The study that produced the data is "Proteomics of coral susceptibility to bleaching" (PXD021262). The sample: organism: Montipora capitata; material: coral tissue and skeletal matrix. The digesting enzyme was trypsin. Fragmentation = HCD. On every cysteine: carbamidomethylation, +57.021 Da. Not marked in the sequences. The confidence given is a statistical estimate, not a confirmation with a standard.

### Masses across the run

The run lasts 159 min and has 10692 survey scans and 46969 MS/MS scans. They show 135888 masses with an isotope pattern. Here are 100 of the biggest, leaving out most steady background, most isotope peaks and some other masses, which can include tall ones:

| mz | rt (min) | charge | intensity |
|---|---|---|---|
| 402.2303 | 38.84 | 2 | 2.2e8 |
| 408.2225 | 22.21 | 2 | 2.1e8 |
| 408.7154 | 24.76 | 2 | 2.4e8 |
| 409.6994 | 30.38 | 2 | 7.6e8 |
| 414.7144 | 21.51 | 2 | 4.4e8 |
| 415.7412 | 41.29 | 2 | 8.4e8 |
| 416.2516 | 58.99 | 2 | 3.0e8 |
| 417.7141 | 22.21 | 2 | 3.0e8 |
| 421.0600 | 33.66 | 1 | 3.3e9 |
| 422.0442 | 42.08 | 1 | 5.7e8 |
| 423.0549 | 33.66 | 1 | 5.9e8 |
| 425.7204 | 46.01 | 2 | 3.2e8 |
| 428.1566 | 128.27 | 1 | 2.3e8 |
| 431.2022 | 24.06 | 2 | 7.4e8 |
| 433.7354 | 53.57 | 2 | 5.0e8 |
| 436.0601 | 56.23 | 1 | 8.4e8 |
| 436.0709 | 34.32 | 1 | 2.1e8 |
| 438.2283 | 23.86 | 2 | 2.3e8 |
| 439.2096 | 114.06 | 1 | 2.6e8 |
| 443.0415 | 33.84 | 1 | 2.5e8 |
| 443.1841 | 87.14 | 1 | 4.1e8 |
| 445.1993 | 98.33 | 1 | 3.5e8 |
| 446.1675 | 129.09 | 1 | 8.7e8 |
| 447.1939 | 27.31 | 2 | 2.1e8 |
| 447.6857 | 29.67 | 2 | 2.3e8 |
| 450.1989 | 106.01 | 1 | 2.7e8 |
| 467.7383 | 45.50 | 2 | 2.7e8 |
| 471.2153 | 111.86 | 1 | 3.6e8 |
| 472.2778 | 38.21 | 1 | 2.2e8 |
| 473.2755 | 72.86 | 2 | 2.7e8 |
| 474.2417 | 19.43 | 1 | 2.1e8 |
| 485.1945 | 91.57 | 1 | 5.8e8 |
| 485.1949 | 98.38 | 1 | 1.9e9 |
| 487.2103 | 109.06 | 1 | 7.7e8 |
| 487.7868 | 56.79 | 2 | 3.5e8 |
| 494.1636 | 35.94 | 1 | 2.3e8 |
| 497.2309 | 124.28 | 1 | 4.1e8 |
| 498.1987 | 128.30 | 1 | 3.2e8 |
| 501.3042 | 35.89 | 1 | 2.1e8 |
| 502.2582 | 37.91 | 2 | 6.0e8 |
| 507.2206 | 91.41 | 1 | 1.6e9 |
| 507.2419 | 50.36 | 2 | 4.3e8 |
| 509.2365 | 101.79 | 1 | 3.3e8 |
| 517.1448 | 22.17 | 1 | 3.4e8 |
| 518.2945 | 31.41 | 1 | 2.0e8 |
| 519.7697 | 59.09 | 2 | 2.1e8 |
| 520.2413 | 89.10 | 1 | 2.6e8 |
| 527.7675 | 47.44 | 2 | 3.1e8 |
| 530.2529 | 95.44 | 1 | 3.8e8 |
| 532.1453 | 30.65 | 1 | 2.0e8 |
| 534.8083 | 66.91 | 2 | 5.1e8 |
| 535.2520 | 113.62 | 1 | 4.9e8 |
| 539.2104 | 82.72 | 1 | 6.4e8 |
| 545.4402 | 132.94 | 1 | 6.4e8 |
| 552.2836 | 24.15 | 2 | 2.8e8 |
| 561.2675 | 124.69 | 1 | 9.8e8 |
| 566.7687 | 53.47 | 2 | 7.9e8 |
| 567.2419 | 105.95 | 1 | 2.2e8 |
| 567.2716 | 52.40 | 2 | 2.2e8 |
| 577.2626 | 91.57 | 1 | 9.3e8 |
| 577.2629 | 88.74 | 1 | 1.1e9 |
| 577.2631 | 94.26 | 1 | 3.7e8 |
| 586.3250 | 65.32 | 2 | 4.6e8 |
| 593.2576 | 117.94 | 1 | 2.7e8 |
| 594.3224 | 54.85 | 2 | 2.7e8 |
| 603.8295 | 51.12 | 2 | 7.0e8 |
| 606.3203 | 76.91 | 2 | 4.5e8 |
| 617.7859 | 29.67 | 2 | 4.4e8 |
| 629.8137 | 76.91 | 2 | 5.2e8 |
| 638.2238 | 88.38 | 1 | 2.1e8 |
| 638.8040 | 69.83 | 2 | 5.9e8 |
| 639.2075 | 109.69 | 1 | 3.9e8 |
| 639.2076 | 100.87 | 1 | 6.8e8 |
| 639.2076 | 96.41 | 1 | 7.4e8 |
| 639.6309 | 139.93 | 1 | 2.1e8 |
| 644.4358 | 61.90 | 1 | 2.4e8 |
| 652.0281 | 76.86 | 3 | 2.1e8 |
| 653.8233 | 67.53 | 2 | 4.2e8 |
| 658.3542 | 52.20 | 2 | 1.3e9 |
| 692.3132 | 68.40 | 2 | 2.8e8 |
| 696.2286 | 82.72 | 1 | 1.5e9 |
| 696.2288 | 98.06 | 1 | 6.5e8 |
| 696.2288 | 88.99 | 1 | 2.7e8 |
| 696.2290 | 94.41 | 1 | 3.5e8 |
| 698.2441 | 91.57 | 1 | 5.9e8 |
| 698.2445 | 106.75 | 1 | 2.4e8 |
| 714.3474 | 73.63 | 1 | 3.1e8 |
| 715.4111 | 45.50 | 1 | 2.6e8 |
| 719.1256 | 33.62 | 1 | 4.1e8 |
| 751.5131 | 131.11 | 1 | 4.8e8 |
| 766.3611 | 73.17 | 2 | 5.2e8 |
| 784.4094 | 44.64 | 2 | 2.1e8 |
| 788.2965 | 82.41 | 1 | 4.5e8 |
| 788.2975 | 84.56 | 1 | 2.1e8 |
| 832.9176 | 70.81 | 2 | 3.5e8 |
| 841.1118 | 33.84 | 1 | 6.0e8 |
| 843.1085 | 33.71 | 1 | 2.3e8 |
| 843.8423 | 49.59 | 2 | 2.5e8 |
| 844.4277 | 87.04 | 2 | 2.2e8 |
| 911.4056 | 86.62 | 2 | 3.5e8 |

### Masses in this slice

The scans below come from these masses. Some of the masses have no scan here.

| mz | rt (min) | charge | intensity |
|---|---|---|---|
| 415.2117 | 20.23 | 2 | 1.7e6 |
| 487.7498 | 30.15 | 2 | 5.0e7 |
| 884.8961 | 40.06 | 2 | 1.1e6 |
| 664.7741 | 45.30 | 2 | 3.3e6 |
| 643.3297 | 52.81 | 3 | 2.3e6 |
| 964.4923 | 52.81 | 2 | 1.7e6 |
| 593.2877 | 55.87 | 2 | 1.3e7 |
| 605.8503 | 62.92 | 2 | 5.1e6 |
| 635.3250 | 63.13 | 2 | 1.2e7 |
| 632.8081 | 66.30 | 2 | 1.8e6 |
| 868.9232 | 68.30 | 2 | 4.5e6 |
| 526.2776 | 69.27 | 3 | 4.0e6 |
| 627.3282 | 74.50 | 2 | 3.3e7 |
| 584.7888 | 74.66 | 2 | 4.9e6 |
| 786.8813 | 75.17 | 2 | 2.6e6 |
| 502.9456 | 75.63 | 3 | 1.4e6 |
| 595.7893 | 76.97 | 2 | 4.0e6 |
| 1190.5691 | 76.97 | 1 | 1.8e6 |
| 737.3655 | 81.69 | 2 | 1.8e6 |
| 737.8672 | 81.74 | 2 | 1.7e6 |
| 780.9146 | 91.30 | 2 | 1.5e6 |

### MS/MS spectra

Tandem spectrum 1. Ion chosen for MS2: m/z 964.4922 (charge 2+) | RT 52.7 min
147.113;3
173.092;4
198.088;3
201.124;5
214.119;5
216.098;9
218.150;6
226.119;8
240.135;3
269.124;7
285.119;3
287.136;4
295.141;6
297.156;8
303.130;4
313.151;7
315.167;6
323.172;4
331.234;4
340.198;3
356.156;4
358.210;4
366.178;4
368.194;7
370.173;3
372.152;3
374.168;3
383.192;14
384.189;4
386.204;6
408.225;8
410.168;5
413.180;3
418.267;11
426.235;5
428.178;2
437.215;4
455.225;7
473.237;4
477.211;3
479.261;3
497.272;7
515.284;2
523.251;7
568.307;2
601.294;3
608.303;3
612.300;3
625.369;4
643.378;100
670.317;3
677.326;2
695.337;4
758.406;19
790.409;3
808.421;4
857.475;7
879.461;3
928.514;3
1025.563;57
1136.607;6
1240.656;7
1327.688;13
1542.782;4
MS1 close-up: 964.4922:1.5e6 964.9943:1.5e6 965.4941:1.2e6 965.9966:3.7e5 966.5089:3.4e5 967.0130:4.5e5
Peak labels:
147.113	y1 +K
218.150	y2 +A
331.234	y3 +I
418.267	y4 +S
643.378	y6 +PQ
758.406	y7 +D
857.475	y8 +V
928.514	y9 +A
1025.563	y10 +P
1240.656	y12 +SQ
1327.688	y13 +S
214.119	b3 +GGV
473.237	b6 +SAT
601.294	b7 +Q
201.124	y2-NH3
625.369	y6-H2O
1136.607	y11-NH3
568.307	y11-H2O++
455.225	b6-H2O
670.317	b8-H2O
173.092	AT internal
198.088	QS-H2O internal
216.098	QS internal
226.119	QP internal
285.119	QSS-H2O internal
295.141	SQP-H2O internal
297.156	QPA internal
303.130	QSS internal
313.151	SQP internal
315.167	GVSA internal
383.192	PAVD internal
384.189	SQPA internal
426.235	PQSI internal
428.178	DPQS internal
497.272	PQSIA internal
608.303	PAVDPQ internal
Interpretation: GGVSATQSSQPAVDPQSIAK
Estimated confidence: firm

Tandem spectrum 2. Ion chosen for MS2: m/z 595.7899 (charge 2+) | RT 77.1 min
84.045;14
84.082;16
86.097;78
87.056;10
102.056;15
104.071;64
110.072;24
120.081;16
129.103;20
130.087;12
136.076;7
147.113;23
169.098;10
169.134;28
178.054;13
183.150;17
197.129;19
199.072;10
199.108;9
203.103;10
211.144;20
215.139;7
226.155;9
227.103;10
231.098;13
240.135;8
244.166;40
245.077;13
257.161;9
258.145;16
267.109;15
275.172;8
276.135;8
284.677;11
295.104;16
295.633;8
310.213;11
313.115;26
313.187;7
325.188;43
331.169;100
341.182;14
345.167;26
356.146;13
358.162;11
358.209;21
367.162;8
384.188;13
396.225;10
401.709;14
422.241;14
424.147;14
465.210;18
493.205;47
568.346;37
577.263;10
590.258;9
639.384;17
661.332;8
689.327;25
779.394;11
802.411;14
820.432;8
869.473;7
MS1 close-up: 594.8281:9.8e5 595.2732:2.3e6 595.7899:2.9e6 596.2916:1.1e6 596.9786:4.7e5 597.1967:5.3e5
Peak labels:
147.113	y1 +K
275.172	y2 +Q
422.241	y3 +F
779.394	y6 +DEL
199.072	b2 +[-17.0265]-QS
313.115	b3 +N
129.103	y1-H2O
130.087	y1-NH3
257.161	y2-H2O
258.145	y2-NH3
295.104	b3-H2O
84.045	a1
358.162	DEL internal
84.082	Imm-K-NH3
86.097	Imm-L/I
87.056	Imm-N
102.056	Imm-E
120.081	Imm-F
Interpretation: [-17.0265]-QSNVDELFQK
Estimated confidence: firm

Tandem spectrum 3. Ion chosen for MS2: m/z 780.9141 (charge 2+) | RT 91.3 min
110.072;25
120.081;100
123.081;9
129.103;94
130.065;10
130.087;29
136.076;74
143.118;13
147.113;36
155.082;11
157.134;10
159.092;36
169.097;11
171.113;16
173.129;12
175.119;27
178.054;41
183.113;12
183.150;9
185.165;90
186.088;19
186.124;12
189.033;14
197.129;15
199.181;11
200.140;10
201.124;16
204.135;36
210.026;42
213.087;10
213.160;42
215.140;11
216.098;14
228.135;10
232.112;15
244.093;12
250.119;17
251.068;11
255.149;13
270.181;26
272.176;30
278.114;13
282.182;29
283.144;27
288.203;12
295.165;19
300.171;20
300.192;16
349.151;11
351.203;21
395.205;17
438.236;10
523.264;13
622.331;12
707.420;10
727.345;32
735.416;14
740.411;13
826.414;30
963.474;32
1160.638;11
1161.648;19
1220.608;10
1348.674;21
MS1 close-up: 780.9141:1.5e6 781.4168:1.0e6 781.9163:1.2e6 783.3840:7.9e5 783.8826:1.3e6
Peak labels:
147.113	y1 +K
204.135	y2 +G
351.203	y3 +F
438.236	y4 +S
727.345	y7 +GTM
826.414	y8 +V
963.474	y9 +H
1220.608	y12 +SGI
1348.674	y14 +GA
213.160	b2 +VI
270.181	b3 +G
735.416	b8
129.103	y1-H2O
130.087	y1-NH3
186.124	y2-H2O
185.165	a2
707.420	a8
216.098	GAS internal
395.205	SGIH internal
110.072	Imm-H
120.081	Imm-F
Interpretation: VIGASGIHVGTMSFGK
Estimated confidence: firm

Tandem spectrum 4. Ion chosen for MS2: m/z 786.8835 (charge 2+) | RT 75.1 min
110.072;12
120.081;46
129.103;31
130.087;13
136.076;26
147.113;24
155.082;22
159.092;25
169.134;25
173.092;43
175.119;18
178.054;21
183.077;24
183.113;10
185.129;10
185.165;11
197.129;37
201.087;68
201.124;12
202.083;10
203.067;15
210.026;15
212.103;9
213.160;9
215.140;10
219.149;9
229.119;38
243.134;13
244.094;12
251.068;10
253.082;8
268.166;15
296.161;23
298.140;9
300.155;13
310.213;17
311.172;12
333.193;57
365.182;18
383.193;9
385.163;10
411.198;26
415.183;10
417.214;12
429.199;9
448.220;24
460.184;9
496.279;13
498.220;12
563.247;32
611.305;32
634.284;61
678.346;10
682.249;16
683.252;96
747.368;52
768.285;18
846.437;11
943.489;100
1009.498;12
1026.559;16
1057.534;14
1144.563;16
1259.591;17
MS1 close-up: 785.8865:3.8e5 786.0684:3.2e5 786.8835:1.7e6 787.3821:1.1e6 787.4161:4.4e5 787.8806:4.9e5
Peak labels:
147.113	y1 +K
333.193	y2 +W
448.220	y3 +D
563.247	y4 +D
634.284	y5 +A
747.368	y6 +I
846.437	y7 +V
943.489	y8 +P
1057.534	y9 +N
1144.563	y10 +S
1259.591	y11 +D
201.087	b2 +EA
429.199	b4 +LD
129.103	y1-H2O
130.087	y1-NH3
183.077	b2-H2O
296.161	b3-H2O
498.220	b5-H2O
173.092	a2
169.134	PV-CO internal
185.129	AL internal
185.165	VI-CO internal
197.129	PV internal
201.124	LD-CO internal
202.083	SN internal
203.067	DS internal
212.103	NP internal
213.160	VI internal
229.119	LD internal
300.155	ALD internal
310.213	PVI internal
311.172	NPV internal
415.183	IADD internal
496.279	PVIAD internal
611.305	PVIADD internal
159.092	Imm-W
Interpretation: EALDSNPVIADDWK
Estimated confidence: firm

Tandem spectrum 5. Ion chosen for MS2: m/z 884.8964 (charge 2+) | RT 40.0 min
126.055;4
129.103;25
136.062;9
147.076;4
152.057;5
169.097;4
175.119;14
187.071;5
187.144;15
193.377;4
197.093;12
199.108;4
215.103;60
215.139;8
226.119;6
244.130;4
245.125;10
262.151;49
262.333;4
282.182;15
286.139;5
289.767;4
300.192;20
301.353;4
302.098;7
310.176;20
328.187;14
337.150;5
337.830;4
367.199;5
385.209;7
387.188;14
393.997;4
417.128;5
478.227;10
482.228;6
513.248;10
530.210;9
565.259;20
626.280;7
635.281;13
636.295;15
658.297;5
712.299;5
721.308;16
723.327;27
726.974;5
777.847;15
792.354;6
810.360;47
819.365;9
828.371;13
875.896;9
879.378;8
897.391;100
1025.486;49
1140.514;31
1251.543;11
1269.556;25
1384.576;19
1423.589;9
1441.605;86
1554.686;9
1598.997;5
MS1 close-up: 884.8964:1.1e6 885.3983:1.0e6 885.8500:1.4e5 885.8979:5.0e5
Peak labels:
175.119	y1 +R
262.151	y2 +S
478.227	y4 +SE
565.259	y5 +S
636.295	y6 +A
723.327	y7 +S
810.360	y8 +S
897.391	y9 +S
1025.486	y10 +K
513.248	y10++
1140.514	y11 +D
1269.556	y12 +E
635.281	y12++
1384.576	y13 +D
1441.605	y14 +G
721.308	y14++
1554.686	y15 +L
777.847	y15++
828.371	y16++ +T
215.103	b2 +[+42.0106]-AT
328.187	b3 +L
385.209	b4 +G
245.125	y2-NH3
792.354	y8-H2O
879.378	y9-H2O
1251.543	y12-H2O
626.280	y12-H2O++
1423.589	y14-H2O
712.299	y14-H2O++
819.365	y16-H2O++
197.093	b2-H2O
310.176	b3-H2O
367.199	b4-H2O
482.228	b5-H2O
300.192	a3
875.896	precursor-H2O++
187.144	TL-CO internal
215.139	TL internal
244.130	DK internal
286.139	LGD internal
302.098	GDE internal
387.188	TLGD internal
417.128	GDED internal
Interpretation: [+42.0106]-ATLGDEDKSSSASSESR
Estimated confidence: firm

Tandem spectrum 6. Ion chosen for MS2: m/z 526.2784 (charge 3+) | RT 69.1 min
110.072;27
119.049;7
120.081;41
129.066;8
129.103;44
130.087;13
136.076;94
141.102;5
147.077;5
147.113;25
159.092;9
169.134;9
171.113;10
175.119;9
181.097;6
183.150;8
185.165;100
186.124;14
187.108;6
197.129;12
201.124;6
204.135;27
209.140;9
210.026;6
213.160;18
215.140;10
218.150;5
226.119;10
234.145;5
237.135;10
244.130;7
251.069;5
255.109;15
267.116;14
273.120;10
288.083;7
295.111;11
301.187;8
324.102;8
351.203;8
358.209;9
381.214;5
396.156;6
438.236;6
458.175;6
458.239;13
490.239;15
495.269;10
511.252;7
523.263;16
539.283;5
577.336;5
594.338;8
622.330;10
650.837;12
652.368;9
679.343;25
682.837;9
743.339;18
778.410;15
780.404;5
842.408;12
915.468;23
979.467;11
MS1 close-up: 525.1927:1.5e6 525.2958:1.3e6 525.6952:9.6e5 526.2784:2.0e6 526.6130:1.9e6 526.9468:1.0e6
Relative to scan 3, the neutral mass is about 16.00 Da heavier. The peaks in common include that scan's b2, y1, y2, y3 and y4. Shifted by that mass: that scan's y7 to 743.339, y8 to 842.408, y9 to 979.467.
Peak labels:
147.113	y1 +K
204.135	y2 +G
351.203	y3 +F
438.236	y4 +S
743.339	y7 +GTM[+15.9949]
842.408	y8 +V
979.467	y9 +H
490.239	y9++
682.837	y14++
213.160	b2 +VI
129.103	y1-H2O
130.087	y1-NH3
186.124	y2-H2O
187.108	y2-NH3
679.343	y7-CH4SO
778.410	y8-CH4SO
915.468	y9-CH4SO
458.239	y9-CH4SO++
650.837	y14-CH4SO++
185.165	a2
273.120	GASG internal
110.072	Imm-H
120.081	Imm-F
Interpretation: VIGASGIHVGTM[+15.9949]SFGK
Estimated confidence: firm

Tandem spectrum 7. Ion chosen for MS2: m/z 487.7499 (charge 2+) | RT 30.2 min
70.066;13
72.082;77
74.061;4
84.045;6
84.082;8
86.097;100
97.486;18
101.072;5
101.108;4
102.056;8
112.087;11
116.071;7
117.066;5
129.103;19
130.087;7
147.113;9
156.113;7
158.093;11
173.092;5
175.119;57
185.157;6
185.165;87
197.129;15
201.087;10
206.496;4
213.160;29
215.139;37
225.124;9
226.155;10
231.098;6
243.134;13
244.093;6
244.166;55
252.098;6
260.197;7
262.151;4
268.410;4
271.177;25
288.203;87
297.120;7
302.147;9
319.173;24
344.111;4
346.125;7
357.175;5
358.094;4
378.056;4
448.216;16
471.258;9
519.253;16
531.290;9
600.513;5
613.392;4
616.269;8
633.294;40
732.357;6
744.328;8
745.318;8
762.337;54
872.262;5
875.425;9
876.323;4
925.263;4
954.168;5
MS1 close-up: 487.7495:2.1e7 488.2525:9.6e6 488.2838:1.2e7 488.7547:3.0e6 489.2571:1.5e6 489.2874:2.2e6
Peak labels:
175.119	y1 +R
262.151	y2 +S
319.173	y3 +G
448.216	y4 +E
519.253	y5 +A
633.294	y6 +N
762.337	y7 +E
875.425	y8 +L
213.160	b2 +VL
158.093	y1-NH3
302.147	y3-NH3
616.269	y6-NH3
744.328	y7-H2O
745.318	y7-NH3
185.165	a2
173.092	AE-CO internal
201.087	AE internal
215.139	LE-CO internal
225.124	LE-H2O internal
243.134	LE internal
244.093	EN internal
357.175	LEN internal
72.082	Imm-V
84.045	Imm-E-H2O
86.097	Imm-L/I
102.056	Imm-E
112.087	Imm-R-NH3
Interpretation: VLENAEGSR
Estimated confidence: firm

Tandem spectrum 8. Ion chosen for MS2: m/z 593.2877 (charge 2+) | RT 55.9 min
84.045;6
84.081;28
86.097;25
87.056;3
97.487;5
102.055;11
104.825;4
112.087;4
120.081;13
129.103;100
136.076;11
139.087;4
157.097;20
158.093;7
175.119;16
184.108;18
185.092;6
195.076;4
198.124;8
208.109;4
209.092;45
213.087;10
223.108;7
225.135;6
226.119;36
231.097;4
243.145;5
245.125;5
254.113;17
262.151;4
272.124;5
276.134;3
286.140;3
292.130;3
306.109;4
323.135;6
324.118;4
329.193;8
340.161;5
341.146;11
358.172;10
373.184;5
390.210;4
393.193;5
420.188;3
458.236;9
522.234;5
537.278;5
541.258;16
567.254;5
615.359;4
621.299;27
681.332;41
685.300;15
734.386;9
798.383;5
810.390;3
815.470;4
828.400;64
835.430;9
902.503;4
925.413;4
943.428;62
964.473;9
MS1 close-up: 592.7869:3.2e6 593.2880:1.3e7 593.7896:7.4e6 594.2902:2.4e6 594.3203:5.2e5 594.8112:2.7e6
Peak labels:
175.119	y1 +R
393.193	y3 +AM[+15.9949]
522.234	y4 +E
685.300	y5 +Y
798.383	y6 +L
157.097	b2 +GV
286.140	b3 +E
158.093	y1-NH3
329.193	y3-CH4SO
458.236	y4-CH4SO
621.299	y5-CH4SO
734.386	y6-CH4SO
835.430	y7-CH4SO
964.473	y8-CH4SO
139.087	b2-H2O
129.103	a2
84.045	Imm-E-H2O
86.097	Imm-L/I
102.055	Imm-E
112.087	Imm-R-NH3
136.076	Imm-Y
Interpretation: GVETLYEAM[+15.9949]R isolated at M+1
Estimated confidence: good

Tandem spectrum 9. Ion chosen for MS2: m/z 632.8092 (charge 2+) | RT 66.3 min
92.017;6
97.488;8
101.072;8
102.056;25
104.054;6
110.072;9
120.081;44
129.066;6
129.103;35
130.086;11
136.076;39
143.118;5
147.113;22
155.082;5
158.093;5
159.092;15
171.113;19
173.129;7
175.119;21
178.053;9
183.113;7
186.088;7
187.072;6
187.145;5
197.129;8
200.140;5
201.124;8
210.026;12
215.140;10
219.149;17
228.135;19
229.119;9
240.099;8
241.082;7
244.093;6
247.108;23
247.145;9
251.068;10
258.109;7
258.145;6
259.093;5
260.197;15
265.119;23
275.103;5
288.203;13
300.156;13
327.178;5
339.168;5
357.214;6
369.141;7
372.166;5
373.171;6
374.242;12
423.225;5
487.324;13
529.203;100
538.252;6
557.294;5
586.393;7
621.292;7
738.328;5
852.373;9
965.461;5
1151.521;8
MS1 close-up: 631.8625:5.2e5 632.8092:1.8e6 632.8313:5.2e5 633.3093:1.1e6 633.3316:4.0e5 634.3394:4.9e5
Peak labels:
147.113	y1 +K
423.225	y3 +FE
538.252	y4 +D
738.328	y6 +AE
852.373	y7 +N
965.461	y8 +L
1151.521	y10 +GE
171.113	b2 +IG
300.156	b3 +E
129.103	y1-H2O
130.086	y1-NH3
258.145	y2-H2O
143.118	a2
102.056	Imm-E
120.081	Imm-F
Interpretation: IGELNAEDFEK
Estimated confidence: firm

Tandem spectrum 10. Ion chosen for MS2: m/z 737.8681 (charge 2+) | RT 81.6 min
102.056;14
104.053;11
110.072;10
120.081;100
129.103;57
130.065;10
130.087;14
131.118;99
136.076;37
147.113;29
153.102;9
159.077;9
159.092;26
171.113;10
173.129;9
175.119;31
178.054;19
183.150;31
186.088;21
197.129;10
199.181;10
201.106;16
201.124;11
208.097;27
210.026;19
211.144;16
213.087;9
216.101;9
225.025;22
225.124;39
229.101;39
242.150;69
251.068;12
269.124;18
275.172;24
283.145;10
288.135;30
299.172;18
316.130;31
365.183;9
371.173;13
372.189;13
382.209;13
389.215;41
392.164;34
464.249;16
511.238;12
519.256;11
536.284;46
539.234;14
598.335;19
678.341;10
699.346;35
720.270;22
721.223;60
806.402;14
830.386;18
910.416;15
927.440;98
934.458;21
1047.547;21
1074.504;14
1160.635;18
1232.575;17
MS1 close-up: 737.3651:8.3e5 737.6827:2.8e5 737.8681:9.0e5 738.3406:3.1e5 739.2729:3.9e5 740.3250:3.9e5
Peak labels:
147.113	y1 +K
275.172	y3 +GA
389.215	y4 +N
536.284	y5 +F
699.346	y6 +Y
830.386	y7 +M
927.440	y8 +P
1074.504	y9 +F
1232.575	y11 +GT
242.150	b2 +LQ
299.172	b3 +G
129.103	y1-H2O
130.087	y1-NH3
201.124	y2-NH3
372.189	y4-NH3
519.256	y5-NH3
910.416	y8-NH3
225.124	b2-NH3
382.209	b4-H2O
159.077	GT internal
186.088	QG internal
201.106	PM-CO internal
229.101	PM internal
392.164	PMY internal
539.234	FPMY internal
104.053	Imm-M
120.081	Imm-F
136.076	Imm-Y
Interpretation: LQGTFPMYFNGAK isolated at M+1
Estimated confidence: firm

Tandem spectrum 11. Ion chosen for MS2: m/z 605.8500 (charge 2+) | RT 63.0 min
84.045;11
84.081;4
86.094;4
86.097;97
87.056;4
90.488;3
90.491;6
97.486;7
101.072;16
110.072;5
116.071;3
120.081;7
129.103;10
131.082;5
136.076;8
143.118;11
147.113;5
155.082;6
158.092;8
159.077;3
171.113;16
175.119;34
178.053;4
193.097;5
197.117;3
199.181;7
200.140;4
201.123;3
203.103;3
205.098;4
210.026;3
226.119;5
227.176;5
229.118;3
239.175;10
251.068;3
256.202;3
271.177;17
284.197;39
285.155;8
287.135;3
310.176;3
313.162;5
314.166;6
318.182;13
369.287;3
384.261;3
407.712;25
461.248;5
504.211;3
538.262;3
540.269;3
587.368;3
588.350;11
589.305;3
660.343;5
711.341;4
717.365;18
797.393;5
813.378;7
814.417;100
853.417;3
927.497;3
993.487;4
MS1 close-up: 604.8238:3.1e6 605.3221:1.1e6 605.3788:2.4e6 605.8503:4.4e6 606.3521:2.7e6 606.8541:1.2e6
Peak labels:
175.119	y1 +R
461.248	y4 +GTQ
589.305	y5 +Q
660.343	y6 +A
717.365	y7 +G
814.417	y8 +P
407.712	y8++
927.497	y9 +L
171.113	b2 +LG
284.197	b3 +L
158.092	y1-NH3
797.393	y8-NH3
143.118	a2
256.202	a3
131.082	GT-CO internal
155.082	PG internal
159.077	GT internal
199.181	LL-CO internal
226.119	PGA internal
227.176	LL internal
287.135	QGT internal
84.045	Imm-Q-NH3
86.097	Imm-L/I
101.072	Imm-Q
Interpretation: LGLLPGAQGTQR
Estimated confidence: firm

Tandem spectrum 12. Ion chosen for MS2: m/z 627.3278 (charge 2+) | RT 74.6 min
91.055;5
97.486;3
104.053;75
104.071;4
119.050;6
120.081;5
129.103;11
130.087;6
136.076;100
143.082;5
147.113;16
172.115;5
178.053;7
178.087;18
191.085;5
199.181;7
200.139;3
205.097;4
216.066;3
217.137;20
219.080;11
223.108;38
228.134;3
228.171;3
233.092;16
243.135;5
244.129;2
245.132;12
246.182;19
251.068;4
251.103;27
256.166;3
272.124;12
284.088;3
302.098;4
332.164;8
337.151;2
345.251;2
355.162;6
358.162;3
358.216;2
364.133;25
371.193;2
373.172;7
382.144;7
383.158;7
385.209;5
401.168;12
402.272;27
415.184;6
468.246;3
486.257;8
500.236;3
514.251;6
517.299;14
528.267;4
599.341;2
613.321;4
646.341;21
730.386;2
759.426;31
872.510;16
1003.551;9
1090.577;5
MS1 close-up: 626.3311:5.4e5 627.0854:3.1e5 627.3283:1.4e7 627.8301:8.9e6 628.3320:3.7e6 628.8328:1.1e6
Peak labels:
147.113	y1 +K
246.182	y2 +V
345.251	y3 +V
402.272	y4 +G
517.299	y5 +D
646.341	y6 +E
759.426	y7 +I
872.510	y8 +L
1003.551	y9 +M
1090.577	y10 +S
251.103	b2 +YS
382.144	b3 +M
129.103	y1-H2O
130.087	y1-NH3
228.171	y2-H2O
233.092	b2-H2O
364.133	b3-H2O
223.108	a2
191.085	SM-CO internal
217.137	ML-CO internal
219.080	SM internal
243.135	IE internal
245.132	ML internal
256.166	GVV internal
272.124	DGV internal
284.088	EDG-H2O internal
302.098	EDG internal
332.164	SML internal
358.162	IED internal
358.216	MLI internal
371.193	DGVV internal
401.168	EDGV internal
415.184	IEDG internal
104.053	Imm-M
136.076	Imm-Y
Interpretation: YSMLIEDGVVK
Estimated confidence: firm

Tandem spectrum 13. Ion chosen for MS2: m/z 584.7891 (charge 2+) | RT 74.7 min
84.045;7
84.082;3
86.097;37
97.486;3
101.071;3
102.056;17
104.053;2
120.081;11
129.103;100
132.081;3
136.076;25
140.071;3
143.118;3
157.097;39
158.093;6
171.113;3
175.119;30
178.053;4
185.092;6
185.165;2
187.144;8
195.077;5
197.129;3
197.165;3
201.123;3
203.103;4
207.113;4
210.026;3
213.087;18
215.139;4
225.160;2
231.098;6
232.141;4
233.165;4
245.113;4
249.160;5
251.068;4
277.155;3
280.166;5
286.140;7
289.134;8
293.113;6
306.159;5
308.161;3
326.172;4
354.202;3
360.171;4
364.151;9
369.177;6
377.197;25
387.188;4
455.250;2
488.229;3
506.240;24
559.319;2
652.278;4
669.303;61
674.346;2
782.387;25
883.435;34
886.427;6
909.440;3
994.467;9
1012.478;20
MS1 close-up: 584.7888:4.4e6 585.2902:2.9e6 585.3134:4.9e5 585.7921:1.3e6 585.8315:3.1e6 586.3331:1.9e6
Peak labels:
175.119	y1 +R
306.159	y2 +M
377.197	y3 +A
506.240	y4 +E
669.303	y5 +Y
782.387	y6 +L
883.435	y7 +T
1012.478	y8 +E
157.097	b2 +GV
286.140	b3 +E
387.188	b4 +T
158.093	y1-NH3
289.134	y2-NH3
360.171	y3-NH3
488.229	y4-H2O
652.278	y5-NH3
369.177	b4-H2O
129.103	a2
187.144	TL-CO internal
197.129	TL-H2O internal
203.103	ET-CO internal
213.087	ET-H2O internal
215.139	TL internal
231.098	ET internal
249.160	LY-CO internal
277.155	LY internal
293.113	YE internal
364.151	YEA internal
84.045	Imm-E-H2O
86.097	Imm-L/I
102.056	Imm-E
104.053	Imm-M
136.076	Imm-Y
Interpretation: GVETLYEAMR
Estimated confidence: firm

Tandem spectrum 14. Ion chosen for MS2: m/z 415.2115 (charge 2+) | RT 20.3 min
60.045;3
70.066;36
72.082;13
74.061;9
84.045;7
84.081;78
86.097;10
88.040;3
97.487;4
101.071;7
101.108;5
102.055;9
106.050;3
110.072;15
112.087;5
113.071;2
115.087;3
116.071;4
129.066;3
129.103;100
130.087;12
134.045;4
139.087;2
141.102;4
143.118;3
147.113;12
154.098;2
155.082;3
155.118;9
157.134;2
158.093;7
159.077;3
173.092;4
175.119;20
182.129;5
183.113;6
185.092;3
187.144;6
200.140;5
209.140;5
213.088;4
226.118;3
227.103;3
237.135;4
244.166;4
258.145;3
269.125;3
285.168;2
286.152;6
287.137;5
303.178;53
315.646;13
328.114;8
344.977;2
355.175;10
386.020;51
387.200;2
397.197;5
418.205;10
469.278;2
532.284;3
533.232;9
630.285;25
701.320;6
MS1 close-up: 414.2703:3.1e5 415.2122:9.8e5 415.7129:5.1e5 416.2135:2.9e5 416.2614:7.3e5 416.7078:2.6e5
Peak labels:
175.119	y1 +R
303.178	y2 +Q
418.205	y3 +D
533.232	y4 +D
630.285	y5 +P
315.646	y5++
701.320	y6 +A
200.140	b2 +KA
158.093	y1-NH3
285.168	y2-H2O
286.152	y2-NH3
182.129	b2-H2O
183.113	b2-NH3
101.108	a1
328.114	PDD internal
70.066	Imm-P
84.045	Imm-Q-NH3
84.081	Imm-K-NH3
88.040	Imm-D
101.071	Imm-Q
112.087	Imm-R-NH3
Interpretation: KAPDDQR
Estimated confidence: firm

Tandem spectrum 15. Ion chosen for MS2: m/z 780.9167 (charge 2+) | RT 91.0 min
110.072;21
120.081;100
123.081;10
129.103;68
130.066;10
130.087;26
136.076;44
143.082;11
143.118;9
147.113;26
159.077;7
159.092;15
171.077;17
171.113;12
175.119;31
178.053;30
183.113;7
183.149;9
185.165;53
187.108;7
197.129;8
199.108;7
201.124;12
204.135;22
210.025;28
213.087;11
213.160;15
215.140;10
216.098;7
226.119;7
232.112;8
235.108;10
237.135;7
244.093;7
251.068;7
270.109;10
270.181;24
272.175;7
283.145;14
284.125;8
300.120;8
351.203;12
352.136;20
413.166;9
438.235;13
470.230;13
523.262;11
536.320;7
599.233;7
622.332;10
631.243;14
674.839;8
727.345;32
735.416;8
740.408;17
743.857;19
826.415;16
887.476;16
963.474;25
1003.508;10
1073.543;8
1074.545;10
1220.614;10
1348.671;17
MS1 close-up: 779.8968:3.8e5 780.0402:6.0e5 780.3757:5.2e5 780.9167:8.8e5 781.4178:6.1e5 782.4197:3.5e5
Same precursor as scan 3 and at about the same time. Recurring here: scan 3's y2, y3, y4, y7, y8, y9, y12 and y14.
Peak labels:
147.113	y1 +K
204.135	y2 +G
351.203	y3 +F
438.235	y4 +S
727.345	y7 +GTM
826.415	y8 +V
963.474	y9 +H
1220.614	y12 +SGI
1348.671	y14 +GA
674.839	y14++
213.160	b2 +VI
270.181	b3 +G
735.416	b8
129.103	y1-H2O
130.087	y1-NH3
187.108	y2-NH3
185.165	a2
143.118	IG-CO internal
159.077	AS internal
171.113	IG internal
216.098	GAS internal
235.108	SF internal
237.135	HV internal
110.072	Imm-H
120.081	Imm-F
Interpretation: VIGASGIHVGTMSFGK
Estimated confidence: firm

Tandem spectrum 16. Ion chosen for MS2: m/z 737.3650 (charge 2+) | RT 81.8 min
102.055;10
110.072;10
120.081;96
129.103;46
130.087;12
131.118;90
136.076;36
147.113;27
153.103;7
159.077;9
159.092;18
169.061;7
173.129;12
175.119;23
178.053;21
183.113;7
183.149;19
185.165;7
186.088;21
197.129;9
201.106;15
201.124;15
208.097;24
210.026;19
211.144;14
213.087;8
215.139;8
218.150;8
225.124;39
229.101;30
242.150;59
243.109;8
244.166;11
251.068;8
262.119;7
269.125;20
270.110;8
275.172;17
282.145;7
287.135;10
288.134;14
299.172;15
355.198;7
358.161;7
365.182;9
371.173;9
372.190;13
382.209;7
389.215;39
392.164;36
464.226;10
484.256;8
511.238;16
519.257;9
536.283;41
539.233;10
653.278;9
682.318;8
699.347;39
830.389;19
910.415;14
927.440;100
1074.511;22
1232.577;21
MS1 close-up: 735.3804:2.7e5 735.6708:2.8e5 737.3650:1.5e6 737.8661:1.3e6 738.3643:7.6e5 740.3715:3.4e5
Peak labels:
147.113	y1 +K
218.150	y2 +A
275.172	y3 +G
389.215	y4 +N
536.283	y5 +F
699.347	y6 +Y
830.389	y7 +M
927.440	y8 +P
464.226	y8++
1074.511	y9 +F
1232.577	y11 +GT
242.150	b2 +LQ
299.172	b3 +G
129.103	y1-H2O
130.087	y1-NH3
201.124	y2-NH3
372.190	y4-NH3
519.257	y5-NH3
682.318	y6-NH3
910.415	y8-NH3
225.124	b2-NH3
282.145	b3-NH3
382.209	b4-H2O
159.077	GT internal
186.088	QG internal
201.106	PM-CO internal
229.101	PM internal
243.109	NGA internal
262.119	FN internal
269.125	QGT-H2O internal
287.135	QGT internal
392.164	PMY internal
539.233	FPMY internal
653.278	PMYFN internal
120.081	Imm-F
136.076	Imm-Y
Interpretation: LQGTFPMYFNGAK
Estimated confidence: firm

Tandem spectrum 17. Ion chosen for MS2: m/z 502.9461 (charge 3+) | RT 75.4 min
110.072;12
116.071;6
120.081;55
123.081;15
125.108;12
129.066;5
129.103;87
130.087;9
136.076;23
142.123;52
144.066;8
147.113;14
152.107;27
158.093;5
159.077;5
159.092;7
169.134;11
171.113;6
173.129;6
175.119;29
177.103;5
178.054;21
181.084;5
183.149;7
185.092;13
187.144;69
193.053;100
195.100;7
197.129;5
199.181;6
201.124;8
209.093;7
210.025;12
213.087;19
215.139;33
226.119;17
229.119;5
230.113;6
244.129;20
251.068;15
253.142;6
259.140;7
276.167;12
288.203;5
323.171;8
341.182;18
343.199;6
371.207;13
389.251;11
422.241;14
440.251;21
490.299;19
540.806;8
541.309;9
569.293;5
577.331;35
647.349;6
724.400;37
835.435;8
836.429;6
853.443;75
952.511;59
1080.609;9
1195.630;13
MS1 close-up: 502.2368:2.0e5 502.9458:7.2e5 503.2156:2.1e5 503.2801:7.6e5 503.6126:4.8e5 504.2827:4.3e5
Peak labels:
175.119	y1 +R
276.167	y2 +T
389.251	y3 +L
490.299	y4 +T
577.331	y5 +S
724.400	y6 +F
853.443	y7 +E
952.511	y8 +V
1080.609	y9 +K
540.806	y9++
1195.630	y10 +D
215.139	b2 +LT
158.093	y1-NH3
259.140	y2-NH3
835.435	y7-H2O
197.129	b2-H2O
187.144	a2
185.092	PD-CO internal
201.124	VE-CO internal
213.087	PD internal
229.119	VE internal
244.129	DK internal
341.182	PDK internal
343.199	DKV internal
440.251	PDKV internal
569.293	PDKVE internal
120.081	Imm-F
541.309	y9++ M+1
Interpretation: LTPDKVEFSTLTR
Estimated confidence: firm

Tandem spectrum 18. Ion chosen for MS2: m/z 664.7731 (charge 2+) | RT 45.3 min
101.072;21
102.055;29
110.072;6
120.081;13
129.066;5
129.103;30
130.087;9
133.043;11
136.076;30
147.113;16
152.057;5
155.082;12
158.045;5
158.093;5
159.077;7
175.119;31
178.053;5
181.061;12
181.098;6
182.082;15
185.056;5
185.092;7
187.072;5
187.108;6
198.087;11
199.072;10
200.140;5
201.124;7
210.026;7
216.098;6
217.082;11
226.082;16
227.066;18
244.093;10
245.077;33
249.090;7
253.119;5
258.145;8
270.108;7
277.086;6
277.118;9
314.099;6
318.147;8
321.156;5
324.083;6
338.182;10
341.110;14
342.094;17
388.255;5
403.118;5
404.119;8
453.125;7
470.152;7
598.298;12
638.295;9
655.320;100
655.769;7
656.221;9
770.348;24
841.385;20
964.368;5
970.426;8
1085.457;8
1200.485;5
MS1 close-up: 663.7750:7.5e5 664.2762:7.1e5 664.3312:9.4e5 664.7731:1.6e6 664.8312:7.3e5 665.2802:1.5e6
Peak labels:
175.119	y1 +R
338.182	y2 +Y
598.298	y4 +PY
655.320	y5 +G
770.348	y6 +D
841.385	y7 +A
970.426	y8 +E
1085.457	y9 +D
1200.485	y10 +D
244.093	b2 +QD
158.093	y1-NH3
321.156	y2-NH3
638.295	y5-NH3
226.082	b2-H2O
227.066	b2-NH3
341.110	b3-H2O
342.094	b3-NH3
470.152	b4-H2O
656.221	b6-H2O
101.072	a1
216.098	a2
655.769	precursor-H2O++
155.082	GP internal
159.077	AD-CO internal
187.072	AD internal
217.082	DE-CO internal
245.077	DE internal
270.108	DGP internal
318.147	GPY internal
102.055	Imm-E
136.076	Imm-Y
Interpretation: QDDEADGPYYR
Estimated confidence: firm

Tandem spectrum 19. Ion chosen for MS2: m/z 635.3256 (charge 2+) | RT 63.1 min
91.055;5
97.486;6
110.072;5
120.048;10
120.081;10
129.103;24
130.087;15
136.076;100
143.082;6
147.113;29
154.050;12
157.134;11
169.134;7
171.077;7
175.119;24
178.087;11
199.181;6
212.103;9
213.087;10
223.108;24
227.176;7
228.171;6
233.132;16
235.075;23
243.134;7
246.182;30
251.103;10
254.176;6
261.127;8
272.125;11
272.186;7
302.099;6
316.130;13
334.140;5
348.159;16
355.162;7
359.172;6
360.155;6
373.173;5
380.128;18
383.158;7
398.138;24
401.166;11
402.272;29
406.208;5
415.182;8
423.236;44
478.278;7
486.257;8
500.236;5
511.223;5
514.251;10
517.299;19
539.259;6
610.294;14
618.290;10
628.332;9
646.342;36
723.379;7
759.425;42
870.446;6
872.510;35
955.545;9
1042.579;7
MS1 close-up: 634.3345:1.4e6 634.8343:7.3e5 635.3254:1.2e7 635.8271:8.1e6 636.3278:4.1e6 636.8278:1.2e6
Relative to scan 12, this peptide measures about 16.00 Da heavier. The peaks in common include scan 12's b2, y1, y2, y4, y5, y6, y7 and y8. Moved by the same mass: that scan's b3 to 398.138.
Peak labels:
147.113	y1 +K
246.182	y2 +V
402.272	y4 +GV
517.299	y5 +D
646.342	y6 +E
759.425	y7 +I
872.510	y8 +L
251.103	b2 +YS
398.138	b3 +M[+15.9949]
511.223	b4 +L
129.103	y1-H2O
130.087	y1-NH3
228.171	y2-H2O
628.332	y6-H2O
955.545	y9-CH4SO
1042.579	y10-CH4SO
334.140	b3-CH4SO
380.128	b3-H2O
223.108	a2
199.181	LI-CO internal
227.176	LI internal
233.132	M[+15.9949]L-CO internal
235.075	SM[+15.9949] internal
243.134	IE internal
261.127	M[+15.9949]L internal
272.125	DGV internal
302.099	EDG internal
348.159	SM[+15.9949]L internal
401.166	EDGV internal
415.182	IEDG internal
136.076	Imm-Y
Interpretation: YSM[+15.9949]LIEDGVVK
Estimated confidence: firm

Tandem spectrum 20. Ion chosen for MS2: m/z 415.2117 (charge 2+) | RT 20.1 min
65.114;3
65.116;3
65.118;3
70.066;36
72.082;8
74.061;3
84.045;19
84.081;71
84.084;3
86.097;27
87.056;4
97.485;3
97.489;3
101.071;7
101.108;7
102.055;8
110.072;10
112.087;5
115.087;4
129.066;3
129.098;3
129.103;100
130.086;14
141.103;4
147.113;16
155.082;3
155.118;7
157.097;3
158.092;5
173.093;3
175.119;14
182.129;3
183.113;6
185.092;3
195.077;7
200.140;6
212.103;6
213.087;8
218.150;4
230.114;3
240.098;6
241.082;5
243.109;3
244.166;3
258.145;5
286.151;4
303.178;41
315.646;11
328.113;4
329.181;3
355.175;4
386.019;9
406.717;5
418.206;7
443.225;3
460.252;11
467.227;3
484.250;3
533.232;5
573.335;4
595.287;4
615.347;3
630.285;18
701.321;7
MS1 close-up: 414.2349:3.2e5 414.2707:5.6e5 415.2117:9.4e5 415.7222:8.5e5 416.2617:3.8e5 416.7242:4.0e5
The same precursor as scan 14 and at about the same time. Recurring here: that scan's b2, y1, y2, y3, y4, y5, y5++ and y6.
Peak labels:
175.119	y1 +R
303.178	y2 +Q
418.206	y3 +D
533.232	y4 +D
630.285	y5 +P
315.646	y5++
701.321	y6 +A
200.140	b2 +KA
158.092	y1-NH3
286.151	y2-NH3
182.129	b2-H2O
183.113	b2-NH3
101.108	a1
328.113	PDD internal
70.066	Imm-P
84.045	Imm-Q-NH3
84.081	Imm-K-NH3
101.071	Imm-Q
112.087	Imm-R-NH3
Interpretation: KAPDDQR
Estimated confidence: firm

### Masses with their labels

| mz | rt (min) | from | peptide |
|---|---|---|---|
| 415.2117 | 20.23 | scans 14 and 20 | KAPDDQR |
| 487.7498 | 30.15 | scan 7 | VLENAEGSR |
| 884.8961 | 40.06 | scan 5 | [+42.0106]-ATLGDEDKSSSASSESR |
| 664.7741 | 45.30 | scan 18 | QDDEADGPYYR |
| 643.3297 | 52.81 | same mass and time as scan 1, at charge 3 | GGVSATQSSQPAVDPQSIAK |
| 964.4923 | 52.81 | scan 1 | GGVSATQSSQPAVDPQSIAK |
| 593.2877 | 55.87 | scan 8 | GVETLYEAM[+15.9949]R isolated at M+1 |
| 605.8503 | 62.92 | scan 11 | LGLLPGAQGTQR |
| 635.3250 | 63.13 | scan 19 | YSM[+15.9949]LIEDGVVK |
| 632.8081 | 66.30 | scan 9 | IGELNAEDFEK |
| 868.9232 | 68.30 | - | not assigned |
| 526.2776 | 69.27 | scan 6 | VIGASGIHVGTM[+15.9949]SFGK |
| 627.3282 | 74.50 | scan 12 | YSMLIEDGVVK |
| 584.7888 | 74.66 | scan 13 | GVETLYEAMR |
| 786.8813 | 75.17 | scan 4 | EALDSNPVIADDWK |
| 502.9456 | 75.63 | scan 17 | LTPDKVEFSTLTR |
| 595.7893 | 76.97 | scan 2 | [-17.0265]-QSNVDELFQK |
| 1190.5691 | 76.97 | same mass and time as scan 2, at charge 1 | [-17.0265]-QSNVDELFQK |
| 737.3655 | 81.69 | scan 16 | LQGTFPMYFNGAK |
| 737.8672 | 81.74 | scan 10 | LQGTFPMYFNGAK isolated at M+1 |
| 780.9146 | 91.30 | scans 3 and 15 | VIGASGIHVGTMSFGK |